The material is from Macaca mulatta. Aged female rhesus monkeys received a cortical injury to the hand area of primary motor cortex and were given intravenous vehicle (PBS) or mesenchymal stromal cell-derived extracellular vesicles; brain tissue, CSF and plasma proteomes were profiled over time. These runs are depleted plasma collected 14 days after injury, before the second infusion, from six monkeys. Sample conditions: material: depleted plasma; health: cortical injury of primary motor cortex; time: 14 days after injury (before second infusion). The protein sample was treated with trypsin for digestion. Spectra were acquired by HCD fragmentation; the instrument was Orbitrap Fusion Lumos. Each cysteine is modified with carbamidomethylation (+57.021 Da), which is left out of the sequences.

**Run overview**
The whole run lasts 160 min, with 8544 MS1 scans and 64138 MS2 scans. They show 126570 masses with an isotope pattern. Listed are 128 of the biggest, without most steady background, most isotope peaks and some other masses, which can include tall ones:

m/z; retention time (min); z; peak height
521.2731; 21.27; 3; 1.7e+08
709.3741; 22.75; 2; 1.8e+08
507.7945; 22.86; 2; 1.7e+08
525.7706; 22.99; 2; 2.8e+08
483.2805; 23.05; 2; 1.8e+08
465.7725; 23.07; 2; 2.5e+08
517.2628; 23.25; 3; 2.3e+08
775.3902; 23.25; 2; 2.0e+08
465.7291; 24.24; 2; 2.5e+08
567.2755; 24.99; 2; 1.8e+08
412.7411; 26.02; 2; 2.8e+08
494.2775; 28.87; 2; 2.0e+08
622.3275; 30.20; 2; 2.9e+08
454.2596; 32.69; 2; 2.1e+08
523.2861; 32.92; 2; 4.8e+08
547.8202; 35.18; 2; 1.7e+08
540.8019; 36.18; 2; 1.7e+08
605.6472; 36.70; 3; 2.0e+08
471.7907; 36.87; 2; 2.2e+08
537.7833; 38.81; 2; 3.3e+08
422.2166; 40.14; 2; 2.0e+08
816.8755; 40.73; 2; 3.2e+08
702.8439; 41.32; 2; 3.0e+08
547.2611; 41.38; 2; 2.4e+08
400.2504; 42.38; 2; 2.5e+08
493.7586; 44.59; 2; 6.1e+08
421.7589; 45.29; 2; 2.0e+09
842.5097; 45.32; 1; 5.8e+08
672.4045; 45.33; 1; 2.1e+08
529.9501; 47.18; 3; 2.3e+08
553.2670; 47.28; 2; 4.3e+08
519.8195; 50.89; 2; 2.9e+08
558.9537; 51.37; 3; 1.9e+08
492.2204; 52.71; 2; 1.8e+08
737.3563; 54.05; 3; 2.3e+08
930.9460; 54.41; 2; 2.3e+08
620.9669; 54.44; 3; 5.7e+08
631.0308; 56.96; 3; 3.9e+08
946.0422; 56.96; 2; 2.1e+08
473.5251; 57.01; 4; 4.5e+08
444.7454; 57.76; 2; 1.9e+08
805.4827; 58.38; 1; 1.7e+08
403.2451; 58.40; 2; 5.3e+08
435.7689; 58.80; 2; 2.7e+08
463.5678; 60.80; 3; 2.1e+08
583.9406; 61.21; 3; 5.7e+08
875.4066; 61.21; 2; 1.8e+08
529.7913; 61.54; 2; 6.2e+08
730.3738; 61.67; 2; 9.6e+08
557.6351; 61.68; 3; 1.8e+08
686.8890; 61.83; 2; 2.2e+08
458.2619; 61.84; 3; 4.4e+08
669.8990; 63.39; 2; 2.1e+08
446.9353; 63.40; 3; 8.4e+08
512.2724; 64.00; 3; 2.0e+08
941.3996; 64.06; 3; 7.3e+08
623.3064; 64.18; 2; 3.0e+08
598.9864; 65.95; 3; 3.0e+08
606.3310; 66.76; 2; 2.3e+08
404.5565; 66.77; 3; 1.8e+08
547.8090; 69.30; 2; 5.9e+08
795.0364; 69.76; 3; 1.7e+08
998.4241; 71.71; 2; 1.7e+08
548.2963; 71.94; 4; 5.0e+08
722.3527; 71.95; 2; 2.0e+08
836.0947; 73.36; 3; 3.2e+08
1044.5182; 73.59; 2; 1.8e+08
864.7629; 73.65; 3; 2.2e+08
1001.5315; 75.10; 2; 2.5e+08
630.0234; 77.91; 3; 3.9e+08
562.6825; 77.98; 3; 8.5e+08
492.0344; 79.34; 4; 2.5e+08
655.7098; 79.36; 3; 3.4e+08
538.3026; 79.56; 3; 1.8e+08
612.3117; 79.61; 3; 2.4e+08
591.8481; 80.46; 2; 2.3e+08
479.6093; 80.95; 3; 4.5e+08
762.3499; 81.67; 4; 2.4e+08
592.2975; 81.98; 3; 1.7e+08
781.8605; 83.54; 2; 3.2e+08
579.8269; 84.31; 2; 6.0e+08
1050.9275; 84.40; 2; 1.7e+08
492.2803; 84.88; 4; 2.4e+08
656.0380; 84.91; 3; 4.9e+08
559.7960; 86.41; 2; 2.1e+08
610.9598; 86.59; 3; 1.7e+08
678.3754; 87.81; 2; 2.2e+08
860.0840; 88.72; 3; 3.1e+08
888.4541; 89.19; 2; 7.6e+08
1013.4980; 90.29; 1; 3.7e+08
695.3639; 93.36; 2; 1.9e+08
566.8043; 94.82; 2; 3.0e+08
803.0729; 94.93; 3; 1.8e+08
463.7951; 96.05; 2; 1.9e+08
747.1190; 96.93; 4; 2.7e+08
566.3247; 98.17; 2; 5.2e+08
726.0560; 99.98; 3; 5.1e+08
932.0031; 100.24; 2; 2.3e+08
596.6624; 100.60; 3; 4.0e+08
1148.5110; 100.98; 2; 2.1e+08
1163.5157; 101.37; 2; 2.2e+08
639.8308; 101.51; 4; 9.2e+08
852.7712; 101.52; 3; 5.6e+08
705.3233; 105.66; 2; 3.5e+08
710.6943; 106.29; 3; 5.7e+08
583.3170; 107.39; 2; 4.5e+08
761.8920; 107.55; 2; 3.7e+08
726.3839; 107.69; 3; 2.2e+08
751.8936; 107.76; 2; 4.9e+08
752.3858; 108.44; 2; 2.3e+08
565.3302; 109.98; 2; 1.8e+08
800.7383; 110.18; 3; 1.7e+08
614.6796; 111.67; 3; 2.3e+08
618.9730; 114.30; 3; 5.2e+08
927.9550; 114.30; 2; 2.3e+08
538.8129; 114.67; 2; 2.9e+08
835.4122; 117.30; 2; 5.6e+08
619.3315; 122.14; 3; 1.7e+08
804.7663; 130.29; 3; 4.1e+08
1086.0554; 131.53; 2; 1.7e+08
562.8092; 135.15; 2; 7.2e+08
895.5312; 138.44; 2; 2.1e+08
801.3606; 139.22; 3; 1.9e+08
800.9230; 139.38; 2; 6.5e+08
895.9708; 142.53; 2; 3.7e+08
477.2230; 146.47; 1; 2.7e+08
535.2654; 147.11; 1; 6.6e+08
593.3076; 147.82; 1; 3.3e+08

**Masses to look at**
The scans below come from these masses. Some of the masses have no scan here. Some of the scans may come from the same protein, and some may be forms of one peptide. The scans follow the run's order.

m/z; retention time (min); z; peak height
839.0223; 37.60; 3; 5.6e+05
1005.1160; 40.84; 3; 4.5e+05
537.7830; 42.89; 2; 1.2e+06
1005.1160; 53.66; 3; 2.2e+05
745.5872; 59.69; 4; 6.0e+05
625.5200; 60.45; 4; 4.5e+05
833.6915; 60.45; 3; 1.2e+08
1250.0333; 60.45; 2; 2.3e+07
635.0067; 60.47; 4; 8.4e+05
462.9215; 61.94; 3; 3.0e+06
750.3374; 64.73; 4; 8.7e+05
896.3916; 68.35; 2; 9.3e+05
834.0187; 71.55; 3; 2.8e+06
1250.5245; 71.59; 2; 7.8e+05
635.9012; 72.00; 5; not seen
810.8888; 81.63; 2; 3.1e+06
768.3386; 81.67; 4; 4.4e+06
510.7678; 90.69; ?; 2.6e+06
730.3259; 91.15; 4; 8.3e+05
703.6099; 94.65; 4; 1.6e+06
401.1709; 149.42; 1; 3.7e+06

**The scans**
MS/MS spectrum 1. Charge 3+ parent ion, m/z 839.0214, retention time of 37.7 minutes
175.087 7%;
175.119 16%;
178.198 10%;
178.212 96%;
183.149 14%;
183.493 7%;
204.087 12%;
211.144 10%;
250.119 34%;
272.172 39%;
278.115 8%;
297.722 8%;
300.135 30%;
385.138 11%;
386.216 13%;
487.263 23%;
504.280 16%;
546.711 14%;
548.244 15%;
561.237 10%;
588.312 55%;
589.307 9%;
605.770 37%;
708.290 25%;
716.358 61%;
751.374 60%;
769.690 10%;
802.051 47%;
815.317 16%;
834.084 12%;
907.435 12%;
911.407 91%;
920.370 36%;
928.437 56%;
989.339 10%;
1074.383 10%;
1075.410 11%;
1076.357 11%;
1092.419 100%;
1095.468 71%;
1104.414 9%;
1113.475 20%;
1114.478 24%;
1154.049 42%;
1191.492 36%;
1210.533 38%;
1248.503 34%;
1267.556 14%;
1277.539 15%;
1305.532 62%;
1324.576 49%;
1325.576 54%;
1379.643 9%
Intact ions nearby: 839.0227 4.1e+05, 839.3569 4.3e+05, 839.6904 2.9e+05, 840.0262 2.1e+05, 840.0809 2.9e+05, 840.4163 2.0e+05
Peak annotations:
| m/z | ion |
|---|---|
| 175.119 | y1 +R |
| 272.172 | y2 +P |
| 386.216 | y3 +N |
| 487.263 | y4 +T |
| 588.312 | y5 +T |
| 751.374 | y6 +Y |
| 911.407 | y7 +C |
| 1113.475 | y8 +W[+15.9949] |
| 1210.533 | y9 +P |
| 605.770 | y9(2+) |
| 1267.556 | y10 +G |
| 1324.576 | y11 +G |
| 278.115 | b2 +NY |
| 708.290 | b5 +CRN |
| 920.370 | b7 +PD |
| 1092.419 | b9 +GD |
| 546.711 | b9(2+) |
| 1191.492 | b10 +V |
| 1248.503 | b11 +G |
| 1305.532 | b12 +G |
| 1095.468 | y8-H2O |
| 548.244 | y8-H2O(2+) |
| 250.119 | a2 |
| 1277.539 | a12 |
| 300.135 | PW[+15.9949] internal |
| 385.138 | PDGD internal |
| 1114.478 | y8 M+1 |
| 1325.576 | y11 M+1 |
Ranked matches:
1. NYCRNPDGDVGGPW[+15.9949]CYTTNPR, highly likely
Source protein: Plasminogen (PLG, P12545)

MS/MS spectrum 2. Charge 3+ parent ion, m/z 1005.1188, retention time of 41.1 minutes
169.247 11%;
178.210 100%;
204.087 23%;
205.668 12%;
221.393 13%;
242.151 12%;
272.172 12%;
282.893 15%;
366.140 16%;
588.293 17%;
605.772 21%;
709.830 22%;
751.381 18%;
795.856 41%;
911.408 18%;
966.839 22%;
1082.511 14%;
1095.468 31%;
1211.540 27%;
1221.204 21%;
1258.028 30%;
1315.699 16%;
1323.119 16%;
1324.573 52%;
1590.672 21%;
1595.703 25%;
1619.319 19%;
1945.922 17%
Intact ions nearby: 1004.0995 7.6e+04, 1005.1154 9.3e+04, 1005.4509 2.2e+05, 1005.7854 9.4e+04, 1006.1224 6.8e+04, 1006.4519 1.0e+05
Peak annotations:
| m/z | ion |
|---|---|
| 272.172 | y2 +PR |
| 751.381 | y6 |
| 911.408 | y7 +C |
| 605.772 | y9(2+) +PW[+15.9949] |
| 1324.573 | y11 +GG |
| 1595.703 | y14 +GDV |
| 1258.028 | y21(2+) |
| 242.151 | b3 +AGL |
| 709.830 | b12(2+) |
| 1590.672 | b14 +GD |
| 795.856 | b14(2+) |
| 1095.468 | y8-H2O |
Ranked matches:
1. AGLEKNYCRNPDGDVGGPW[+15.9949]CYTTNPR, less likely
2. AGLEKNYCRNPDGDVGGP[+15.9949]WCYTTNPR, less likely
Positional isomers that this scan does not fully resolve.
Source protein: Plasminogen (PLG, P12545), if the peptide is right

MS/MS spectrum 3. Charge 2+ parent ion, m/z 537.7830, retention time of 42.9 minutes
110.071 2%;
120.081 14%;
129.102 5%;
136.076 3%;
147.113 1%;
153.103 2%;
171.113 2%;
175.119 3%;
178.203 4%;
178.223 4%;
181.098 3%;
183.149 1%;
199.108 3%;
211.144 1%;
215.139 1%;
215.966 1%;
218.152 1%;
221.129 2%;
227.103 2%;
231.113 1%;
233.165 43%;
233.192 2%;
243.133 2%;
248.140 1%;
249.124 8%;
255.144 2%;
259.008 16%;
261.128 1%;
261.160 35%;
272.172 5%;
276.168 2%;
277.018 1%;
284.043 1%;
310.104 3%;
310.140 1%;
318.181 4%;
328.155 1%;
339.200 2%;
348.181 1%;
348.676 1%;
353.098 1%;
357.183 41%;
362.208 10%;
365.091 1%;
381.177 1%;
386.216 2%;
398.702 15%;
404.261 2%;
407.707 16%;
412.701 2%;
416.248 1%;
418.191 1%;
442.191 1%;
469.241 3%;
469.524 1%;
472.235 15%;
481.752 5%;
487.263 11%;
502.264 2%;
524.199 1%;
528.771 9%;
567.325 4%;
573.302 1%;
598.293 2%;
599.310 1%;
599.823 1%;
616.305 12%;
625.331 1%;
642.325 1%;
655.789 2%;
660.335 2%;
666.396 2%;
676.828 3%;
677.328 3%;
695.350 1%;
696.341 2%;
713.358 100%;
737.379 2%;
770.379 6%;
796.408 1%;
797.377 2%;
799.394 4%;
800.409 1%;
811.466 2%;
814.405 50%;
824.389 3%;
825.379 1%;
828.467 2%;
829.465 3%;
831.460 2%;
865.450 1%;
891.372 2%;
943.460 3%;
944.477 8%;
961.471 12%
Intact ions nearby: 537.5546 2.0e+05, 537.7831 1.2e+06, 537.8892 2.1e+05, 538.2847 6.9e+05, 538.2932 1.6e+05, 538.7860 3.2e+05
Peak annotations:
| m/z | ion |
|---|---|
| 175.119 | y1 +R |
| 272.172 | y2 +P |
| 386.216 | y3 +N |
| 487.263 | y4 +T |
| 616.305 | y5 +E |
| 713.358 | y6 +P |
| 357.183 | y6(2+) |
| 814.405 | y7 +T |
| 407.707 | y7(2+) |
| 961.471 | y8 +F |
| 261.160 | b2 +IF |
| 362.208 | b3 +T |
| 255.144 | y2-NH3 |
| 598.293 | y5-H2O |
| 695.350 | y6-H2O |
| 348.181 | y6-H2O(2+) |
| 797.377 | y7-NH3 |
| 398.702 | y7-H2O(2+) |
| 943.460 | y8-H2O |
| 472.235 | y8-H2O(2+) |
| 233.165 | a2 |
| 171.113 | TP-CO internal |
| 181.098 | TP-H2O internal |
| 199.108 | TP internal |
| 221.129 | FT-CO internal |
| 227.103 | PE internal |
| 231.113 | FT-H2O internal |
| 249.124 | FT internal |
| 442.191 | PETN internal |
| 120.081 | immonium F |
Ranked matches:
1. IFTPETNPR, almost certain
Source protein: Plasminogen (PLG, P12545)

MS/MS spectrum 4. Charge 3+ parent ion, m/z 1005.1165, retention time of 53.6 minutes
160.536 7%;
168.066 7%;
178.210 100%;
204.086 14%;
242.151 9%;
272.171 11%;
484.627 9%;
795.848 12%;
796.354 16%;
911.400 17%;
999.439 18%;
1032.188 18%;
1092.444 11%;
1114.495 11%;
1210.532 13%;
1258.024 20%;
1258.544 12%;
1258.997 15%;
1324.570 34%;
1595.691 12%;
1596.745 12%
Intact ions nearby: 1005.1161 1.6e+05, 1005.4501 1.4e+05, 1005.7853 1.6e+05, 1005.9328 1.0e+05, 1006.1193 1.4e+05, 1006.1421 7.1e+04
Peak annotations:
| m/z | ion |
|---|---|
| 272.171 | y2 +PR |
| 911.400 | y7 |
| 1210.532 | y9 +PW[+15.9949] |
| 1324.570 | y11 +GG |
| 1595.691 | y14 +GDV |
| 1258.024 | y21(2+) |
| 242.151 | b3 +AGL |
| 795.848 | b14(2+) |
| 999.439 | p-NH3(3+) |
| 796.354 | b14(2+) M+1 |
Ranked matches:
1. AGLEKNYCRNPDGDVGGPW[+15.9949]CYTTNPR, less likely
2. AGLEKNYCRNPDGDVGGP[+15.9949]WCYTTNPR, less likely
Positional isomers that this scan does not fully resolve.
Source protein: Plasminogen (PLG, P12545), if the peptide is right

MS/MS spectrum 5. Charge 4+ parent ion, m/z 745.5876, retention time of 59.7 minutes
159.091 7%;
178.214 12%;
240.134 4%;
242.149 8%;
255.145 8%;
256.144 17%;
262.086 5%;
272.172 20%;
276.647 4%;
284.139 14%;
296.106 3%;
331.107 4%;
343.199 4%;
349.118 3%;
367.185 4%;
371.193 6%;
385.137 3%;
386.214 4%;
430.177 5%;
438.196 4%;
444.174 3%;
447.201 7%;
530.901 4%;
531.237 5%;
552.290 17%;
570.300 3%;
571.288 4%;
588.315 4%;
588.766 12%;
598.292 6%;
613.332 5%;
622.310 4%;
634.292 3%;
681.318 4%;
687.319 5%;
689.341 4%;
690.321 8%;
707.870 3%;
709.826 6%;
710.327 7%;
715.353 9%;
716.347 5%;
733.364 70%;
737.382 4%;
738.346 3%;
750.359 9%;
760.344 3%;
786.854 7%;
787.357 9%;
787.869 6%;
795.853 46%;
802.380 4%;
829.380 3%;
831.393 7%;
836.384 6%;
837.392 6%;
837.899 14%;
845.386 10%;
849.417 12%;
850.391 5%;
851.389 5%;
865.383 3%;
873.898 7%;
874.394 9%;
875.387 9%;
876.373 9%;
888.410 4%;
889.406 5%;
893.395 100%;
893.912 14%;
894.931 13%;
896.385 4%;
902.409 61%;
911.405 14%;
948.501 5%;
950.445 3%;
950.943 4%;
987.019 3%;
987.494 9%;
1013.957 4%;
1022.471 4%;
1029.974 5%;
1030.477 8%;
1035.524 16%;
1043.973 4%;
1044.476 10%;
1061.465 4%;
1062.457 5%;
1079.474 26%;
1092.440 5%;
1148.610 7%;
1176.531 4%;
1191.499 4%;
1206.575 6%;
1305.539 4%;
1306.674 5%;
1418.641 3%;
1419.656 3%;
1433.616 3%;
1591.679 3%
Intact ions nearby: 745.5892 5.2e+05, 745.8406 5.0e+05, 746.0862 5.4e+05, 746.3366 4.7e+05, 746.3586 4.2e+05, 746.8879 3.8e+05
Peak annotations: nothing assigned
Ranked matches: unknown

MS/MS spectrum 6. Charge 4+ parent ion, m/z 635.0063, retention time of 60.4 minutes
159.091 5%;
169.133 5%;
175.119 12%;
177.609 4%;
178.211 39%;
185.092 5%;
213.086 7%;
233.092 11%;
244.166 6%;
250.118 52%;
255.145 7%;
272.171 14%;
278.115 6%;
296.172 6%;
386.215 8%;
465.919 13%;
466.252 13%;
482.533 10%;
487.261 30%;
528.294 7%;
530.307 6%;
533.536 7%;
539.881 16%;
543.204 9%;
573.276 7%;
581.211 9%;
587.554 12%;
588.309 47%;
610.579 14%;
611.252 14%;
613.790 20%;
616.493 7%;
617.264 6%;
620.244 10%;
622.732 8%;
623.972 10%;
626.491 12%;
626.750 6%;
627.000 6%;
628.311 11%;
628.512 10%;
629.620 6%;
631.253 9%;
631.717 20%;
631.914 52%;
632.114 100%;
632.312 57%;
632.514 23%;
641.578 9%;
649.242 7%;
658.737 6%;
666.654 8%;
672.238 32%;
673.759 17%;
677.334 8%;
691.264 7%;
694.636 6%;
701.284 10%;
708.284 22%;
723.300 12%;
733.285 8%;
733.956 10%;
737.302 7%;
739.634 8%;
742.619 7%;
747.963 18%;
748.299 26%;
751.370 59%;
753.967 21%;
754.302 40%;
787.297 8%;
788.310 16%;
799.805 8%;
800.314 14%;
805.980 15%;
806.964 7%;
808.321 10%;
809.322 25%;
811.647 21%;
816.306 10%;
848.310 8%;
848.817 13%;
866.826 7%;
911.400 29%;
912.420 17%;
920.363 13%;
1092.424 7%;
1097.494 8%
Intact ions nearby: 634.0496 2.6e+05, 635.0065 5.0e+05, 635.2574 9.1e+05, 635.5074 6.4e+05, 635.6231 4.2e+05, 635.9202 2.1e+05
Peak annotations: nothing assigned
Ranked matches: none found

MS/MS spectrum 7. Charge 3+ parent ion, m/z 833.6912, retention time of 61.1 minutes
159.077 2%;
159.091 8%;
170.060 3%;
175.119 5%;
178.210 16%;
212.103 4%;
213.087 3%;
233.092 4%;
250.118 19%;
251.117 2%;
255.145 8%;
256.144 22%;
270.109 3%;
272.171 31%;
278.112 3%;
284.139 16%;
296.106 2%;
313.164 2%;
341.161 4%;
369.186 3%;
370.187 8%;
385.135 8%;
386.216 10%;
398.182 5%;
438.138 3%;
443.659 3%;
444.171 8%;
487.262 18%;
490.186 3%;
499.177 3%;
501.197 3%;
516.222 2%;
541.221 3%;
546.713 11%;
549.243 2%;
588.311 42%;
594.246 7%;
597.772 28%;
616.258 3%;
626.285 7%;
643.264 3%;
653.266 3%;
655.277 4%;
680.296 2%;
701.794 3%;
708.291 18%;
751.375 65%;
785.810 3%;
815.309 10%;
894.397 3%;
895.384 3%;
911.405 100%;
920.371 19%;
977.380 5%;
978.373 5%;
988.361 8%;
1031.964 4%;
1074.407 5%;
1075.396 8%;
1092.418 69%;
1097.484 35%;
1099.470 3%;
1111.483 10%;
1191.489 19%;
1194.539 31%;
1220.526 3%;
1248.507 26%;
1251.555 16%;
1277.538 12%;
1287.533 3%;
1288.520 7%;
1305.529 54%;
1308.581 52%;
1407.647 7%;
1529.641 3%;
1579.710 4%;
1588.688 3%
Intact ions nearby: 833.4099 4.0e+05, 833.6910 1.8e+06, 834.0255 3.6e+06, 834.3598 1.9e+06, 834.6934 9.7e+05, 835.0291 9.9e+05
Compared with scan 1, this peptide measures about 15.99 Da lighter. Recurring here: scan 1's b12, y1, y2, y3, y4, y5, y6 and y7. Moved by the same mass, divided by the ion's charge: scan 1's y8 to 1097.484, y9 to 1194.539, y9(2+) to 597.772, y10 to 1251.555, y11 to 1308.581.
Peak annotations:
| m/z | ion |
|---|---|
| 175.119 | y1 +R |
| 272.171 | y2 +P |
| 386.216 | y3 +N |
| 487.262 | y4 +T |
| 588.311 | y5 +T |
| 751.375 | y6 +Y |
| 911.405 | y7 +C |
| 1097.484 | y8 +W |
| 549.243 | y8(2+) |
| 1194.539 | y9 +P |
| 597.772 | y9(2+) |
| 1251.555 | y10 +G |
| 626.285 | y10(2+) |
| 1308.581 | y11 +G |
| 1407.647 | y12 +V |
| 1579.710 | y14 +GD |
| 1111.483 | y19(2+) |
| 278.112 | b2 +NY |
| 594.246 | b4 +CR |
| 708.291 | b5 +N |
| 920.371 | b7 +PD |
| 977.380 | b8 +G |
| 1092.418 | b9 +D |
| 546.713 | b9(2+) |
| 1191.489 | b10 +V |
| 1248.507 | b11 +G |
| 1305.529 | b12 +G |
| 653.266 | b12(2+) |
| 701.794 | b13(2+) +P |
| 255.145 | y2-NH3 |
| 369.186 | y3-NH3 |
| 1074.407 | b9-H2O |
| 1075.396 | b9-NH3 |
| 1287.533 | b12-H2O |
| 250.118 | a2 |
| 680.296 | a5 |
| 1277.538 | a12 |
| 212.103 | NP internal |
| 213.087 | PD internal |
| 256.144 | PW-CO internal |
| 270.109 | PDG internal |
| 284.139 | PW internal |
| 341.161 | GPW internal |
| 385.135 | PDGD internal |
| 398.182 | GGPW internal |
| 444.171 | PWC internal |
| 159.091 | immonium W |
Ranked matches:
1. NYCRNPDGDVGGPWCYTTNPR, almost certain
Source protein: Plasminogen (PLG, P12545)

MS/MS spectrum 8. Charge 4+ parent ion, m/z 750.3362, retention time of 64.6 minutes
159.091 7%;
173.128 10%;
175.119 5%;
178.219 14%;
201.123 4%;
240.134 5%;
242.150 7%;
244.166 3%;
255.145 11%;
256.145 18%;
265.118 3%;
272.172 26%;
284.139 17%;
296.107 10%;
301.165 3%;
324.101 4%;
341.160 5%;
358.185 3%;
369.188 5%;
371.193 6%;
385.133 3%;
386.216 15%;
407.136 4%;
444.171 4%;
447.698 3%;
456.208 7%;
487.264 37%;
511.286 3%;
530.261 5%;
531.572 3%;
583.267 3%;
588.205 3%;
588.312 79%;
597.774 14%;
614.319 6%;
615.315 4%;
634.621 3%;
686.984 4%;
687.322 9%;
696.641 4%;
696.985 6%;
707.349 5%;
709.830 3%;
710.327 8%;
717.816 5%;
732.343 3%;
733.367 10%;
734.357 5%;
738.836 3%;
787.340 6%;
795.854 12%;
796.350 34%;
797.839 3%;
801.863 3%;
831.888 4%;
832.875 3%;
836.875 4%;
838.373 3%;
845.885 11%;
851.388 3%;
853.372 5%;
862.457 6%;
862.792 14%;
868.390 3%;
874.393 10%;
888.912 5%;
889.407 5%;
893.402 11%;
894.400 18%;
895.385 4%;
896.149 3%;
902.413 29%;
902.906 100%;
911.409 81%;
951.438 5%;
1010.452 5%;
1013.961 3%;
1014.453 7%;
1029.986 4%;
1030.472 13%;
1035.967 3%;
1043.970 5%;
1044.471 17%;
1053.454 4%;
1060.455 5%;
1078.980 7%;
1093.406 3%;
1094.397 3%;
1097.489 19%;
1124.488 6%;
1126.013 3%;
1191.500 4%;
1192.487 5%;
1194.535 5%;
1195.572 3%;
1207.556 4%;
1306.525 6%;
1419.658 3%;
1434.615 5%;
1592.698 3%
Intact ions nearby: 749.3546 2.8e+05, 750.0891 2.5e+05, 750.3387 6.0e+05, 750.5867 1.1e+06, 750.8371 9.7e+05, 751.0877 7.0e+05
Against scan 7, the neutral mass is about 499.26 Da heavier. Recurring here: scan 7's y2, y3, y4, y5, y7, y8, y9 and y9(2+). Moved by the same mass, divided by the ion's charge: scan 7's b5 to 1207.556 (b10 here), b7 to 1419.658 (b12 here), b9(2+) to 796.350 (b14(2+) here), b12(2+) to 902.906 (b17(2+) here), b13(2+) to 951.438 (b18(2+) here).
Peak annotations:
| m/z | ion |
|---|---|
| 175.119 | y1 +R |
| 272.172 | y2 +P |
| 386.216 | y3 +N |
| 487.264 | y4 +T |
| 588.312 | y5 +T |
| 911.409 | y7 +CY |
| 456.208 | y7(2+) |
| 1097.489 | y8 +W |
| 1194.535 | y9 +P |
| 597.774 | y9(2+) |
| 242.150 | b3 +AGL |
| 371.193 | b4 +E |
| 614.319 | b6 +KN[+0.9840] |
| 1207.556 | b10 |
| 1419.658 | b12 +PD |
| 710.327 | b12(2+) |
| 738.836 | b13(2+) +G |
| 796.350 | b14(2+) +D |
| 845.885 | b15(2+) +V |
| 874.393 | b16(2+) +G |
| 583.267 | b16(3+) |
| 902.906 | b17(2+) +G |
| 951.438 | b18(2+) +P |
| 634.621 | b18(3+) |
| 1044.471 | b19(2+) +W |
| 696.641 | b19(3+) |
| 1124.488 | b20(2+) +C |
| 255.145 | y2-NH3 |
| 369.188 | y3-NH3 |
| 733.367 | y6-H2O |
| 734.357 | y6-NH3 |
| 893.402 | y7-H2O |
| 447.698 | y7-NH3(2+) |
| 787.340 | b14-H2O(2+) |
| 836.875 | b15-H2O(2+) |
| 894.400 | b17-NH3(2+) |
| 1035.967 | b19-NH3(2+) |
| 256.145 | PW-CO internal |
| 265.118 | YT internal |
| 284.139 | PW internal |
| 296.107 | YC-CO internal |
| 324.101 | YC internal |
| 341.160 | GPW internal |
| 444.171 | PWC internal |
| 159.091 | immonium W |
Ranked matches:
1. AGLEKN[+0.9840]YCRNPDGDVGGPWCYTTNPR, highly likely
2. AGLEKNYCRN[+0.9840]PDGDVGGPWCYTTNPR, less likely
Positional isomers that this scan does not fully resolve.
Source protein: Plasminogen (PLG, P12545)

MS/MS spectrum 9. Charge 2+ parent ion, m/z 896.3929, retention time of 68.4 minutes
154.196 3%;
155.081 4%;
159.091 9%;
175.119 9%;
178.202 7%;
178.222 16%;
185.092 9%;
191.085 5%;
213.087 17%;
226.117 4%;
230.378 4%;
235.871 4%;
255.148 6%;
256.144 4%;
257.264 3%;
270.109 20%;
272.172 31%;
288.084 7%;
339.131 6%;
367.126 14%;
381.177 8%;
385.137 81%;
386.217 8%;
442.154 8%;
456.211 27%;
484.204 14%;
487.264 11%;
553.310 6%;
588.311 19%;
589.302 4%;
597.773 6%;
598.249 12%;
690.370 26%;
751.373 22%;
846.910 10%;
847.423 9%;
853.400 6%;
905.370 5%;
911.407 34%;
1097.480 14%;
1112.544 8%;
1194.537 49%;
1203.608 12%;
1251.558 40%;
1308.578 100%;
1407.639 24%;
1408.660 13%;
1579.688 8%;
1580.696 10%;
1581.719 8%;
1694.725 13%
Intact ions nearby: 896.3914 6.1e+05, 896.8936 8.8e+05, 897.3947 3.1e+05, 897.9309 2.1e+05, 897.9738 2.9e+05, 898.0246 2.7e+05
Against scan 7, the neutral mass is about 707.28 Da lighter. Recurring here: that scan's y7, y8, y9, y9(2+), y10, y11, y12 and y14. Shifted by that mass: scan 7's b7 to 213.087 (b2 here), b9 to 385.137 (b4 here), b10 to 484.204 (b5 here), b12 to 598.249 (b7 here).
Peak annotations:
| m/z | ion |
|---|---|
| 175.119 | y1 +R |
| 272.172 | y2 +P |
| 386.217 | y3 +N |
| 487.264 | y4 +T |
| 588.311 | y5 +T |
| 751.373 | y6 +Y |
| 911.407 | y7 +C |
| 1097.480 | y8 +W |
| 1194.537 | y9 +P |
| 597.773 | y9(2+) |
| 1251.558 | y10 +G |
| 1308.578 | y11 +G |
| 1407.639 | y12 +V |
| 1579.688 | y14 +GD |
| 1694.725 | y15 +D |
| 213.087 | b2 +PD |
| 270.109 | b3 +G |
| 385.137 | b4 +D |
| 484.204 | b5 +V |
| 598.249 | b7 +GG |
| 255.148 | y2-NH3 |
| 367.126 | b4-H2O |
| 185.092 | a2 |
| 456.211 | a5 |
| 155.081 | GP internal |
| 288.084 | DGD internal |
| 159.091 | immonium W |
| 1580.696 | y14 M+1 |
Ranked matches:
1. PDGDVGGPWCYTTNPR, almost certain
Source protein: Plasminogen (PLG, P12545)

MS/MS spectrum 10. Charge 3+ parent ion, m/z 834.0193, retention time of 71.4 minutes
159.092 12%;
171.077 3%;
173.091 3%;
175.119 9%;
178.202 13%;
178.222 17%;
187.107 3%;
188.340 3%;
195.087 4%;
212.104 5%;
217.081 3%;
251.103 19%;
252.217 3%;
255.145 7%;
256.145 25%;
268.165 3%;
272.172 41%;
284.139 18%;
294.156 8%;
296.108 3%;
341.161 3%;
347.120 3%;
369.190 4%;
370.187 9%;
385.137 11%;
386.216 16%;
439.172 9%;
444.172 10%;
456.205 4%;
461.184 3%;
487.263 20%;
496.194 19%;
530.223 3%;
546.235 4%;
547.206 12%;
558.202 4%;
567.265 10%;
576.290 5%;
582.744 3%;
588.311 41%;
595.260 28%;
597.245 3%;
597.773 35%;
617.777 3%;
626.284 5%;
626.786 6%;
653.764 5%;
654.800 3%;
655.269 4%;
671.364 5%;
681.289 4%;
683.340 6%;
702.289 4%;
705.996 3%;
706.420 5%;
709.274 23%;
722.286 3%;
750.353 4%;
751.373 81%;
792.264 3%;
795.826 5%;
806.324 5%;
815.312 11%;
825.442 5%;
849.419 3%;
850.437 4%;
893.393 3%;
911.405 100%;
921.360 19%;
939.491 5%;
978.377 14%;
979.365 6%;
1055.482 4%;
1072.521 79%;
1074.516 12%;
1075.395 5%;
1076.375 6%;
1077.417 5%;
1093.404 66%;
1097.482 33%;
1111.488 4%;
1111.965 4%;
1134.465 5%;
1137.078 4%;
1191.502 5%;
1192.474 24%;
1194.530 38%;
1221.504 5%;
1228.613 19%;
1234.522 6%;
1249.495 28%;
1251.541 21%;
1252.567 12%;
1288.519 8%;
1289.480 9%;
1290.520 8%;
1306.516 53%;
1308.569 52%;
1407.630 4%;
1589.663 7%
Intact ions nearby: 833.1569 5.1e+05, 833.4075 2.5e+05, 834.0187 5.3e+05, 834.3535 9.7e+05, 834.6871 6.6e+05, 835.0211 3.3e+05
Relative to scan 7, the neutral mass is about 0.98 Da heavier. Shared peaks include scan 7's y6, y7, y8, y9, y9(2+), y10(2+), y11 and y12. Moved by the same mass, divided by the ion's charge: that scan's b5 to 709.274, b7 to 921.360, b8 to 978.377, b9 to 1093.404, b9(2+) to 547.206.
Peak annotations:
| m/z | ion |
|---|---|
| 175.119 | y1 +R |
| 272.172 | y2 +P |
| 386.216 | y3 +N |
| 487.263 | y4 +T |
| 588.311 | y5 +T |
| 751.373 | y6 +Y |
| 911.405 | y7 +C |
| 456.205 | y7(2+) |
| 1097.482 | y8 +W |
| 1194.530 | y9 +P |
| 597.773 | y9(2+) |
| 626.284 | y10(2+) +G |
| 1308.569 | y11 +G |
| 654.800 | y11(2+) |
| 1407.630 | y12 +V |
| 1111.965 | y19(2+) |
| 709.274 | b5 |
| 806.324 | b6 +P |
| 921.360 | b7 +D |
| 461.184 | b7(2+) |
| 978.377 | b8 +G |
| 1093.404 | b9 +D |
| 547.206 | b9(2+) |
| 1192.474 | b10 +V |
| 1249.495 | b11 +G |
| 1306.516 | b12 +G |
| 653.764 | b12(2+) |
| 702.289 | b13(2+) +P |
| 1589.663 | b14 +W |
| 255.145 | y2-NH3 |
| 369.190 | y3-NH3 |
| 893.393 | y7-H2O |
| 1234.522 | y10-NH3 |
| 617.777 | y10-NH3(2+) |
| 1075.395 | b9-H2O |
| 1076.375 | b9-NH3 |
| 1288.519 | b12-H2O |
| 1289.480 | b12-NH3 |
| 1221.504 | a11 |
| 212.104 | NP internal |
| 256.145 | PW-CO internal |
| 284.139 | PW internal |
| 341.161 | GPW internal |
| 347.120 | WC internal |
| 385.137 | N[+0.9840]PDG internal |
| 444.172 | PWC internal |
| 159.092 | immonium W |
| 626.786 | y10(2+) M+1 |
Ranked matches:
1. NYCRN[+0.9840]PDGDVGGPWCYTTNPR, more likely than not
2. N[+0.9840]YCRNPDGDVGGPWCYTTNPR, less likely
Positional isomers that this scan does not fully resolve.
Source protein: Plasminogen (PLG, P12545)

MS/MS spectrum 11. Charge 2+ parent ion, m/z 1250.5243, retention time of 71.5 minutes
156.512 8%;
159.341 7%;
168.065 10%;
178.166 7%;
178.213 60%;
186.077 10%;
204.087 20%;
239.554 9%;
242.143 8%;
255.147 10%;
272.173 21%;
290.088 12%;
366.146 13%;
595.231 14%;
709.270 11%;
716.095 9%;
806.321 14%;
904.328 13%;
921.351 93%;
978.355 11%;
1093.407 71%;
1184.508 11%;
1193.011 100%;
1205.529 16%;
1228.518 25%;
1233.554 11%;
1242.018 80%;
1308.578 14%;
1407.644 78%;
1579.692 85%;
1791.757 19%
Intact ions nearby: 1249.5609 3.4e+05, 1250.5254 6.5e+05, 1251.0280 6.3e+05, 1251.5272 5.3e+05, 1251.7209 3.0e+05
Against scan 7, the neutral mass is about 0.98 Da heavier. The peaks in common include scan 7's y2, y11, y12 and y14. Shifted by that mass: scan 7's b4 to 595.231, b5 to 709.270, b7 to 921.351, b8 to 978.355, b9 to 1093.407.
Peak annotations:
| m/z | ion |
|---|---|
| 272.173 | y2 +PR |
| 1308.578 | y11 |
| 1407.644 | y12 +V |
| 1579.692 | y14 +GD |
| 1791.757 | y16 +PD |
| 1193.011 | y20(2+) |
| 595.231 | b4 |
| 709.270 | b5 +N |
| 806.321 | b6 +P |
| 921.351 | b7 +D |
| 978.355 | b8 +G |
| 1093.407 | b9 +D |
| 255.147 | y2-NH3 |
| 1233.554 | y10-H2O |
| 1184.508 | y20-NH3(2+) |
| 904.328 | b7-NH3 |
| 1242.018 | p-NH3(2+) |
Ranked matches:
1. N[+0.9840]YCRNPDGDVGGPWCYTTNPR, more likely than not
2. NYCRN[+0.9840]PDGDVGGPWCYTTNPR, less likely
Positional isomers that this scan does not fully resolve.
Source protein: Plasminogen (PLG, P12545)

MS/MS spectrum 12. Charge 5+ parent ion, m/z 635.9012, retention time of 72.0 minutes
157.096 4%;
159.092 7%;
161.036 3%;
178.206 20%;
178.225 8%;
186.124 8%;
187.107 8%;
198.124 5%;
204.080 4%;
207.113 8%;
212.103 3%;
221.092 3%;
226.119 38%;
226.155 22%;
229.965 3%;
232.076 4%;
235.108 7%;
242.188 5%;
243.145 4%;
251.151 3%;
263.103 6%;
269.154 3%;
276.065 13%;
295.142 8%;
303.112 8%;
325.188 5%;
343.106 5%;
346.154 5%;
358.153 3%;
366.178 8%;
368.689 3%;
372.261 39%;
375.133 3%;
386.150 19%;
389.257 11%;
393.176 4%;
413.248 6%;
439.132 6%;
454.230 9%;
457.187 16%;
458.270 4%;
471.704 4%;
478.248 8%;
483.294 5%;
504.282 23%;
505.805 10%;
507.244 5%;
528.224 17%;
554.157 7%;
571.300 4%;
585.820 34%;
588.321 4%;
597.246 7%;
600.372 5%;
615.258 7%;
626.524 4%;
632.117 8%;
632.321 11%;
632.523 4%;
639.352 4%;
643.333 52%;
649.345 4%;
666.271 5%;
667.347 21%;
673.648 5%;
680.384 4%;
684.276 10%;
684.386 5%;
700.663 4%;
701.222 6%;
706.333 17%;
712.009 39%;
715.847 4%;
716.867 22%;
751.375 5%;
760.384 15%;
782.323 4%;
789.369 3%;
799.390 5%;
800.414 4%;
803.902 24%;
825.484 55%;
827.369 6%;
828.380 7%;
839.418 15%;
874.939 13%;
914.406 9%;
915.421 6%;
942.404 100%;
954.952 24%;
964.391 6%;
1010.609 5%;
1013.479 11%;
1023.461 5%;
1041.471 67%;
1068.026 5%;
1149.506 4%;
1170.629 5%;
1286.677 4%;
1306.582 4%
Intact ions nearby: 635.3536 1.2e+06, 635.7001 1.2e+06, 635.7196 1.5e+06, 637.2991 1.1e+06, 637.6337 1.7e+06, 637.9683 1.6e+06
Peak annotations:
| m/z | ion |
|---|---|
| 372.261 | y3 +PKK |
| 600.372 | y5 +VE |
| 825.484 | y7 +PQ |
| 413.248 | y7(2+) |
| 1010.609 | y9 +GK |
| 505.805 | y9(2+) |
| 1170.629 | y10 +C |
| 585.820 | y10(2+) |
| 643.333 | y11(2+) +D |
| 716.867 | y12(2+) +F |
| 478.248 | y12(3+) |
| 760.384 | y13(2+) +S |
| 803.902 | y14(2+) +S |
| 839.418 | y15(2+) +A |
| 874.939 | y16(2+) +A |
| 954.952 | y17(2+) +C |
| 712.009 | y19(3+) +PQ |
| 242.188 | b2 +KL |
| 389.257 | b3 +F |
| 504.282 | b4 +D |
| 667.347 | b5 +Y |
| 827.369 | b6 +C |
| 942.404 | b7 +D |
| 471.704 | b7(2+) |
| 1041.471 | b8 +V |
| 483.294 | y4-H2O |
| 751.375 | y13-H2O(2+) |
| 186.124 | b3-H2O(2+) |
| 1023.461 | b8-H2O |
| 639.352 | a5 |
| 914.406 | a7 |
| 1013.479 | a8 |
| 198.124 | PQ-CO internal |
| 204.080 | CA-CO internal |
| 207.113 | SF-CO internal |
| 226.119 | PQ internal |
| 226.155 | KP internal |
| 232.076 | CA internal |
| 235.108 | SF internal |
| 263.103 | FD internal |
| 276.065 | CD internal |
| 303.112 | CAA internal |
| 325.188 | VPQ internal |
| 346.154 | CGK internal |
| 375.133 | CDV internal |
| 386.150 | PQC internal |
| 393.176 | ASSF internal |
| 439.132 | DYC internal |
| 454.230 | PQVE internal |
| 457.187 | PQCA internal |
| 528.224 | PQCAA internal |
| 554.157 | DYCD internal |
| 615.258 | PQCAAS internal |
Ranked matches:
1. KLFDYCDVPQCAASSFDCGKPQVEPKK at M+1, almost certain
Source protein: Plasminogen (PLG, P12545)

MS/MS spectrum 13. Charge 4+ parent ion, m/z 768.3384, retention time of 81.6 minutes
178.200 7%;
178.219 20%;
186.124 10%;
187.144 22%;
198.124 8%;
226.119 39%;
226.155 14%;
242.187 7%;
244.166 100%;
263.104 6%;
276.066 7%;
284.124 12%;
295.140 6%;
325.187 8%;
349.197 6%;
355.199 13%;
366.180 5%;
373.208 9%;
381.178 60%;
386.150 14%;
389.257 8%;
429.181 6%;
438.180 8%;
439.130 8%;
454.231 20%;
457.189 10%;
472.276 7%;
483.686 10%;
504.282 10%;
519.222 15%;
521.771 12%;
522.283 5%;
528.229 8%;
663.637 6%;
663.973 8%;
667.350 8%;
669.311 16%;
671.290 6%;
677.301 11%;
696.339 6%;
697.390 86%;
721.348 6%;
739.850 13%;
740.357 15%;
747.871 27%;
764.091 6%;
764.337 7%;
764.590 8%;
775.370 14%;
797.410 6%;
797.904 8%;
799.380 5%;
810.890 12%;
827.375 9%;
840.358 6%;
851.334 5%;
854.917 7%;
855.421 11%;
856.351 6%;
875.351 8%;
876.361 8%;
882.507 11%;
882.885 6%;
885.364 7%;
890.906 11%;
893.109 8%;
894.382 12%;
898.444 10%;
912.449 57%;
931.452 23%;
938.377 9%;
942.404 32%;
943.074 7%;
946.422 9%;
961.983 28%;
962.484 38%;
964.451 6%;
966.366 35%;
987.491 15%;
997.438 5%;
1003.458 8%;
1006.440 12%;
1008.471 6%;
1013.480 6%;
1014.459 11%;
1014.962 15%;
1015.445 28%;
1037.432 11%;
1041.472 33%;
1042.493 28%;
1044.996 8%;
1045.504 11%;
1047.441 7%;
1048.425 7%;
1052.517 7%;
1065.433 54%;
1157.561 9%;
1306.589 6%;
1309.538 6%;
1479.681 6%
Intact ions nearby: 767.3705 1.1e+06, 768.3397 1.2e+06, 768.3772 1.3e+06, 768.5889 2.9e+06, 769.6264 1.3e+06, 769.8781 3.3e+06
Peak annotations:
| m/z | ion |
|---|---|
| 244.166 | y2 +PK |
| 373.208 | y3 +E |
| 472.276 | y4 +V |
| 697.390 | y6 +PQ |
| 349.197 | y6(2+) |
| 882.507 | y8 +GK |
| 521.771 | y9(2+) +C |
| 1157.561 | y10 +D |
| 696.339 | y12(2+) +SF |
| 739.850 | y13(2+) +S |
| 775.370 | y14(2+) +A |
| 810.890 | y15(2+) +A |
| 890.906 | y16(2+) +C |
| 1003.458 | y18(2+) +PQ |
| 669.311 | y18(3+) |
| 856.351 | y22(3+) |
| 242.187 | b2 +KL |
| 389.257 | b3 +F |
| 504.282 | b4 +D |
| 667.350 | b5 +Y |
| 827.375 | b6 +C |
| 966.366 | b7 +D[+23.9581] |
| 483.686 | b7(2+) |
| 1065.433 | b8 +V |
| 840.358 | b14(2+) |
| 943.074 | b24(3+) |
| 226.155 | y2-H2O |
| 355.199 | y3-H2O |
| 946.422 | y17-NH3(2+) |
| 186.124 | b3-H2O(2+) |
| 875.351 | b15-NH3(2+) |
| 799.380 | a6 |
| 1037.432 | a8 |
| 764.091 | p-NH3(4+) |
| 325.187 | VPQ internal |
| 386.150 | PQC internal |
| 439.130 | DYC internal |
| 454.231 | PQVE internal |
| 457.189 | PQCA internal |
| 740.357 | y13(2+) M+1 |
| 764.337 | p-NH3(4+) M+1 |
| 764.590 | p-NH3(4+) M+2 |
Ranked matches:
1. KLFDYCDVPQCAASSFDCGKPQVEPK + an aluminium ion in place of three protons (+23.958 Da) (site open), highly likely
Source protein: Plasminogen (PLG, P12545)

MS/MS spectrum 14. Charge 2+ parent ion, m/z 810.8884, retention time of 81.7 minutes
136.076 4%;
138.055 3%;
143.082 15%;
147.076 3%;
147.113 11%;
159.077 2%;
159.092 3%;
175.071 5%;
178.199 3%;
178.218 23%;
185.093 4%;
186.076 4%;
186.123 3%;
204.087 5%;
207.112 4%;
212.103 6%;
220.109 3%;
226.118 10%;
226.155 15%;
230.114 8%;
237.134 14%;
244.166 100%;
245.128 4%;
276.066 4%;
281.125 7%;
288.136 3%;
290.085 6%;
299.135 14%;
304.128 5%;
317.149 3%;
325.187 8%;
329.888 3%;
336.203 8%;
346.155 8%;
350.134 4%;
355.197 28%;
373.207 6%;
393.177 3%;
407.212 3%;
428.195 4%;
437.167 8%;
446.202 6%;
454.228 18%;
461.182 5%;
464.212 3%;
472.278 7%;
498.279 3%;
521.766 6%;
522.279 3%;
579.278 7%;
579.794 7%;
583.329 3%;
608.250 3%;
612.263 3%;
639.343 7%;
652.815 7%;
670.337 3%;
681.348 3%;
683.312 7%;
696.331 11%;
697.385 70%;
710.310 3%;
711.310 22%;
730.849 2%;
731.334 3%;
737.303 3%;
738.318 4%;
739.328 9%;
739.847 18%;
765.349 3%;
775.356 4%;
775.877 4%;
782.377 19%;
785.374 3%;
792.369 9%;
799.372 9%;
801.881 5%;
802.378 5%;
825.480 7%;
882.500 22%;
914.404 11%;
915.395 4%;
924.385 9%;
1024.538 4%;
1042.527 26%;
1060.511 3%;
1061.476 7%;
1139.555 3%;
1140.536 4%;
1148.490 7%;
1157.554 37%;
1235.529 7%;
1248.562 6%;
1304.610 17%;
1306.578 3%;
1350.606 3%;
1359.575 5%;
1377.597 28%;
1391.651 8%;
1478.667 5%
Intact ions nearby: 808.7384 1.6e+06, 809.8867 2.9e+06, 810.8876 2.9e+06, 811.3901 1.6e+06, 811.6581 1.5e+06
Compared with scan 13, the neutral mass is about 1449.56 Da lighter. The peaks in common include scan 13's y4, y6, y8, y9(2+), y10, y12(2+), y13(2+) and y14(2+).
Peak annotations:
| m/z | ion |
|---|---|
| 147.113 | y1 +K |
| 244.166 | y2 +P |
| 373.207 | y3 +E |
| 472.278 | y4 +V |
| 697.385 | y6 +PQ |
| 825.480 | y7 +K |
| 882.500 | y8 +G |
| 1042.527 | y9 +C |
| 521.766 | y9(2+) |
| 1157.554 | y10 +D |
| 579.278 | y10(2+) |
| 1304.610 | y11 +F |
| 652.815 | y11(2+) |
| 1391.651 | y12 +S |
| 696.331 | y12(2+) |
| 1478.667 | y13 +S |
| 739.847 | y13(2+) |
| 775.356 | y14(2+) +A |
| 143.082 | b2 +AA |
| 230.114 | b3 +S |
| 317.149 | b4 +S |
| 464.212 | b5 +F |
| 924.385 | b9 |
| 1248.562 | b12 +PQV |
| 1377.597 | b13 +E |
| 226.155 | y2-H2O |
| 355.197 | y3-H2O |
| 1024.538 | y9-H2O |
| 1139.555 | y10-H2O |
| 1140.536 | y10-NH3 |
| 730.849 | y13-H2O(2+) |
| 731.334 | y13-NH3(2+) |
| 212.103 | b3-H2O |
| 299.135 | b4-H2O |
| 446.202 | b5-H2O |
| 1359.575 | b13-H2O |
| 801.881 | p-H2O(2+) |
| 802.378 | p-NH3(2+) |
| 147.076 | SS-CO internal |
| 159.077 | AS internal |
| 175.071 | SS internal |
| 186.123 | GK internal |
| 226.118 | PQ internal |
| 276.066 | DC internal |
| 325.187 | PQV internal |
| 346.155 | CGK internal |
| 350.134 | SFD internal |
| 393.177 | ASSF internal |
| 437.167 | SSFD internal |
| 454.228 | PQVE internal |
| 461.182 | DCGK internal |
Ranked matches:
1. AASSFDCGKPQVEPK, almost certain
Source protein: Plasminogen (PLG, P12545)

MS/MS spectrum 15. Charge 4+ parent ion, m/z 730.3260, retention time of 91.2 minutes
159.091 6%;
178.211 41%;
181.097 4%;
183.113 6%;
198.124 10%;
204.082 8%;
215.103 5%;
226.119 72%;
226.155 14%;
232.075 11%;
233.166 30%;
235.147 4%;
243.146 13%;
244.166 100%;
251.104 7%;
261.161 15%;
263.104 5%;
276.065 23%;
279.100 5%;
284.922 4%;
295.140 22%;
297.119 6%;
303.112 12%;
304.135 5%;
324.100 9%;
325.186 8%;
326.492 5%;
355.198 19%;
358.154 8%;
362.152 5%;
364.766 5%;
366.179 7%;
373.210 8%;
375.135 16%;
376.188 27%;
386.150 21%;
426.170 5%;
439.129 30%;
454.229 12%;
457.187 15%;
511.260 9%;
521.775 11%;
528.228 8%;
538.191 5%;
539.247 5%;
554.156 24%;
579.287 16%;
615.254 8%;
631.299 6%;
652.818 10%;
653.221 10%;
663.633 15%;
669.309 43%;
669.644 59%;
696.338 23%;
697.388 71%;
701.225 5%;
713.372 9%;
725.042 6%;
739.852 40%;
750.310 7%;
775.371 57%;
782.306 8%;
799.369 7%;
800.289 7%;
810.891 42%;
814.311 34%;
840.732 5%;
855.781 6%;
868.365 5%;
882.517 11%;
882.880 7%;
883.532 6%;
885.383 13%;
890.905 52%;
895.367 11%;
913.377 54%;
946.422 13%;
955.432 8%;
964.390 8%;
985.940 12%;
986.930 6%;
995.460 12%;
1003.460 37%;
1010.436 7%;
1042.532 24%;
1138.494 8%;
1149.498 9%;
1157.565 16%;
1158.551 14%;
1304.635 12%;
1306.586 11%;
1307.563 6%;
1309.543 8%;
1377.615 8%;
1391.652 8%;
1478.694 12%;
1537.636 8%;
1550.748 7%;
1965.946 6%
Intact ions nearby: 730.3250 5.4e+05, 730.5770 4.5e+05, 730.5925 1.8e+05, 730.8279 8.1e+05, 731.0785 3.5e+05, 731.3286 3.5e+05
Relative to scan 14, the neutral mass is about 1297.51 Da heavier. Recurring here: that scan's y10(2+), y11, y11(2+), y12, y12(2+), y13, y13(2+) and y14(2+).
Peak annotations:
| m/z | ion |
|---|---|
| 244.166 | y2 +PK |
| 373.210 | y3 +E |
| 697.388 | y6 +PQV |
| 882.517 | y8 +GK |
| 1042.532 | y9 +C |
| 521.775 | y9(2+) |
| 1157.565 | y10 +D |
| 579.287 | y10(2+) |
| 1304.635 | y11 +F |
| 652.818 | y11(2+) |
| 1391.652 | y12 +S |
| 696.338 | y12(2+) |
| 1478.694 | y13 +S |
| 739.852 | y13(2+) |
| 775.371 | y14(2+) +A |
| 810.891 | y15(2+) +A |
| 890.905 | y16(2+) +C |
| 1003.460 | y18(2+) +PQ |
| 669.309 | y18(3+) |
| 261.161 | b2 +LF |
| 376.188 | b3 +D |
| 539.247 | b4 +Y |
| 814.311 | b6 +CD |
| 913.377 | b7 +V |
| 1010.436 | b8 +P |
| 1138.494 | b9 +Q |
| 226.155 | y2-H2O |
| 355.198 | y3-H2O |
| 946.422 | y17-NH3(2+) |
| 243.146 | b2-H2O |
| 895.367 | b7-H2O |
| 233.166 | a2 |
| 511.260 | a4 |
| 885.383 | a7 |
| 198.124 | PQ-CO internal |
| 204.082 | CA-CO internal |
| 215.103 | DV internal |
| 226.119 | PQ internal |
| 232.075 | CA internal |
| 251.104 | DY-CO internal |
| 263.104 | FD internal |
| 276.065 | CD internal |
| 279.100 | DY internal |
| 303.112 | CAA internal |
| 324.100 | YC internal |
| 325.186 | VPQ internal |
| 375.135 | CDV internal |
| 386.150 | PQC internal |
| 426.170 | FDY internal |
| 439.129 | DYC internal |
| 454.229 | PQVE internal |
| 457.187 | PQCA internal |
| 528.228 | PQCAA internal |
| 554.156 | DYCD internal |
| 615.254 | PQCAAS internal |
| 669.644 | y18(3+) M+1 |
Ranked matches:
1. LFDYCDVPQCAASSFDCGKPQVEPK, almost certain
Source protein: Plasminogen (PLG, P12545)

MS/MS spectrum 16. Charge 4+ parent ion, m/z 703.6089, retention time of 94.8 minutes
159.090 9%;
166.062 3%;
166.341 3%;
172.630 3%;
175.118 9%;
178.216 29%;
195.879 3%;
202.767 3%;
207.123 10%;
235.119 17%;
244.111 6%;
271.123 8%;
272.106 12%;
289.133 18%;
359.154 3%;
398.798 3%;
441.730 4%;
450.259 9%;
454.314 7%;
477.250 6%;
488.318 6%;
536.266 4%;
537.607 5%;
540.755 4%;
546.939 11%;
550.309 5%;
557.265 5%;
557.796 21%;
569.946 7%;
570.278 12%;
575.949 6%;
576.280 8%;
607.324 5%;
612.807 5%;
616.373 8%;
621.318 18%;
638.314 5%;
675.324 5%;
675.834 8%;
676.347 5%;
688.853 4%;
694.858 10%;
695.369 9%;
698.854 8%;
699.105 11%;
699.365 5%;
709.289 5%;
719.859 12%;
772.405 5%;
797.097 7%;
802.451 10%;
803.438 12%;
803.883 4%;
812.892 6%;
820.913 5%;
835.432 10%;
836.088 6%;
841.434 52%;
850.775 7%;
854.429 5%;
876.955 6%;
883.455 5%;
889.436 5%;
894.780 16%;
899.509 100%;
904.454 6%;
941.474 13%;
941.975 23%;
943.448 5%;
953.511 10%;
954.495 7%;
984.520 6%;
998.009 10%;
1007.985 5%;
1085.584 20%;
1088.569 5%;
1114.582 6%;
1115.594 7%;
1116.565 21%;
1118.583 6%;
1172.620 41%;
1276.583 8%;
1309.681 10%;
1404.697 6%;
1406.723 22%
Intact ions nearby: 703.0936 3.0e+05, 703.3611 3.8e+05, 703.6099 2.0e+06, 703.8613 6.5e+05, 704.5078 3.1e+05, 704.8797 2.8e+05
Peak annotations:
| m/z | ion |
|---|---|
| 175.118 | y1 +R |
| 488.318 | y4 +ISL |
| 616.373 | y5 +Q |
| 802.451 | y6 +W |
| 899.509 | y7 +P |
| 450.259 | y7(2+) |
| 1085.584 | y8 +W |
| 1172.620 | y9 +S |
| 1309.681 | y10 +H |
| 1406.723 | y11 +P |
| 820.913 | y13(2+) +AY |
| 841.434 | y22(3+) |
| 894.780 | y23(3+) +C |
| 289.133 | b2 +KC |
| 536.266 | b10(2+) |
| 621.318 | b12(2+) +VA |
| 1404.697 | b13 +Y |
| 546.939 | b15(3+) +PH |
| 575.949 | b16(3+) +S |
| 694.858 | y11-H2O(2+) |
| 695.369 | y11-NH3(2+) |
| 941.474 | y15-H2O(2+) |
| 941.975 | y15-NH3(2+) |
| 271.123 | b2-H2O |
| 272.106 | b2-NH3 |
| 612.807 | b12-NH3(2+) |
| 854.429 | b16-H2O(2+) |
| 698.854 | p-H2O(4+) |
| 699.105 | p-NH3(4+) |
| 207.123 | PH-CO internal |
| 235.119 | PH internal |
| 159.090 | immonium W |
| 576.280 | b16(3+) M+1 |
Ranked matches:
1. KCPGRVVGGCVAYPHSWPWQISLR at M+1, almost certain
Source protein: Plasminogen (PLG, P12545)

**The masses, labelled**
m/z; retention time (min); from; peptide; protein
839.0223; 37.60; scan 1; NYCRNPDGDVGGPW[+15.9949]CYTTNPR; PLG
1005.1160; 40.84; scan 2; AGLEKNYCRNPDGDVGGPW[+15.9949]CYTTNPR (only a guess); PLG, if the peptide is right
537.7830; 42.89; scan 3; IFTPETNPR; PLG
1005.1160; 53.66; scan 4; AGLEKNYCRNPDGDVGGPW[+15.9949]CYTTNPR (only a guess); PLG, if the peptide is right
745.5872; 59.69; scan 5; no label; -
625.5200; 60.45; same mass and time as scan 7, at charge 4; NYCRNPDGDVGGPWCYTTNPR; PLG
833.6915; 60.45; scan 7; NYCRNPDGDVGGPWCYTTNPR; PLG
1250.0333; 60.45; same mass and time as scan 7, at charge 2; NYCRNPDGDVGGPWCYTTNPR; PLG
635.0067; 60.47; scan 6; no label; -
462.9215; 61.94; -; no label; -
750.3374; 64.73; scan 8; AGLEKN[+0.9840]YCRNPDGDVGGPWCYTTNPR (site uncertain); PLG
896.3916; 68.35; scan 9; PDGDVGGPWCYTTNPR; PLG
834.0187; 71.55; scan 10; NYCRN[+0.9840]PDGDVGGPWCYTTNPR (site uncertain); PLG
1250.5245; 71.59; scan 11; N[+0.9840]YCRNPDGDVGGPWCYTTNPR (site uncertain); PLG
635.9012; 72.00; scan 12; KLFDYCDVPQCAASSFDCGKPQVEPKK at M+1; PLG
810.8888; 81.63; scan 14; AASSFDCGKPQVEPK; PLG
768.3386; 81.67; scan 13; KLFDYCDVPQCAASSFDCGKPQVEPK, carrying an aluminium ion in place of three protons (+23.958 Da) at an undetermined site; PLG
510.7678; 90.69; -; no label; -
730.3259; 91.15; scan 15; LFDYCDVPQCAASSFDCGKPQVEPK; PLG
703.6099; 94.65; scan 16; KCPGRVVGGCVAYPHSWPWQISLR at M+1; PLG
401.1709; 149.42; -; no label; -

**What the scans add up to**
- Scans 1, 3, 7, 8, 9, 10, 11, 12, 13, 14, 15 and 16: 9 peptides of Plasminogen (PLG, P12545). These scans cover residues 515-599 of its 810 residues. Scans 2 and 4 may belong here too.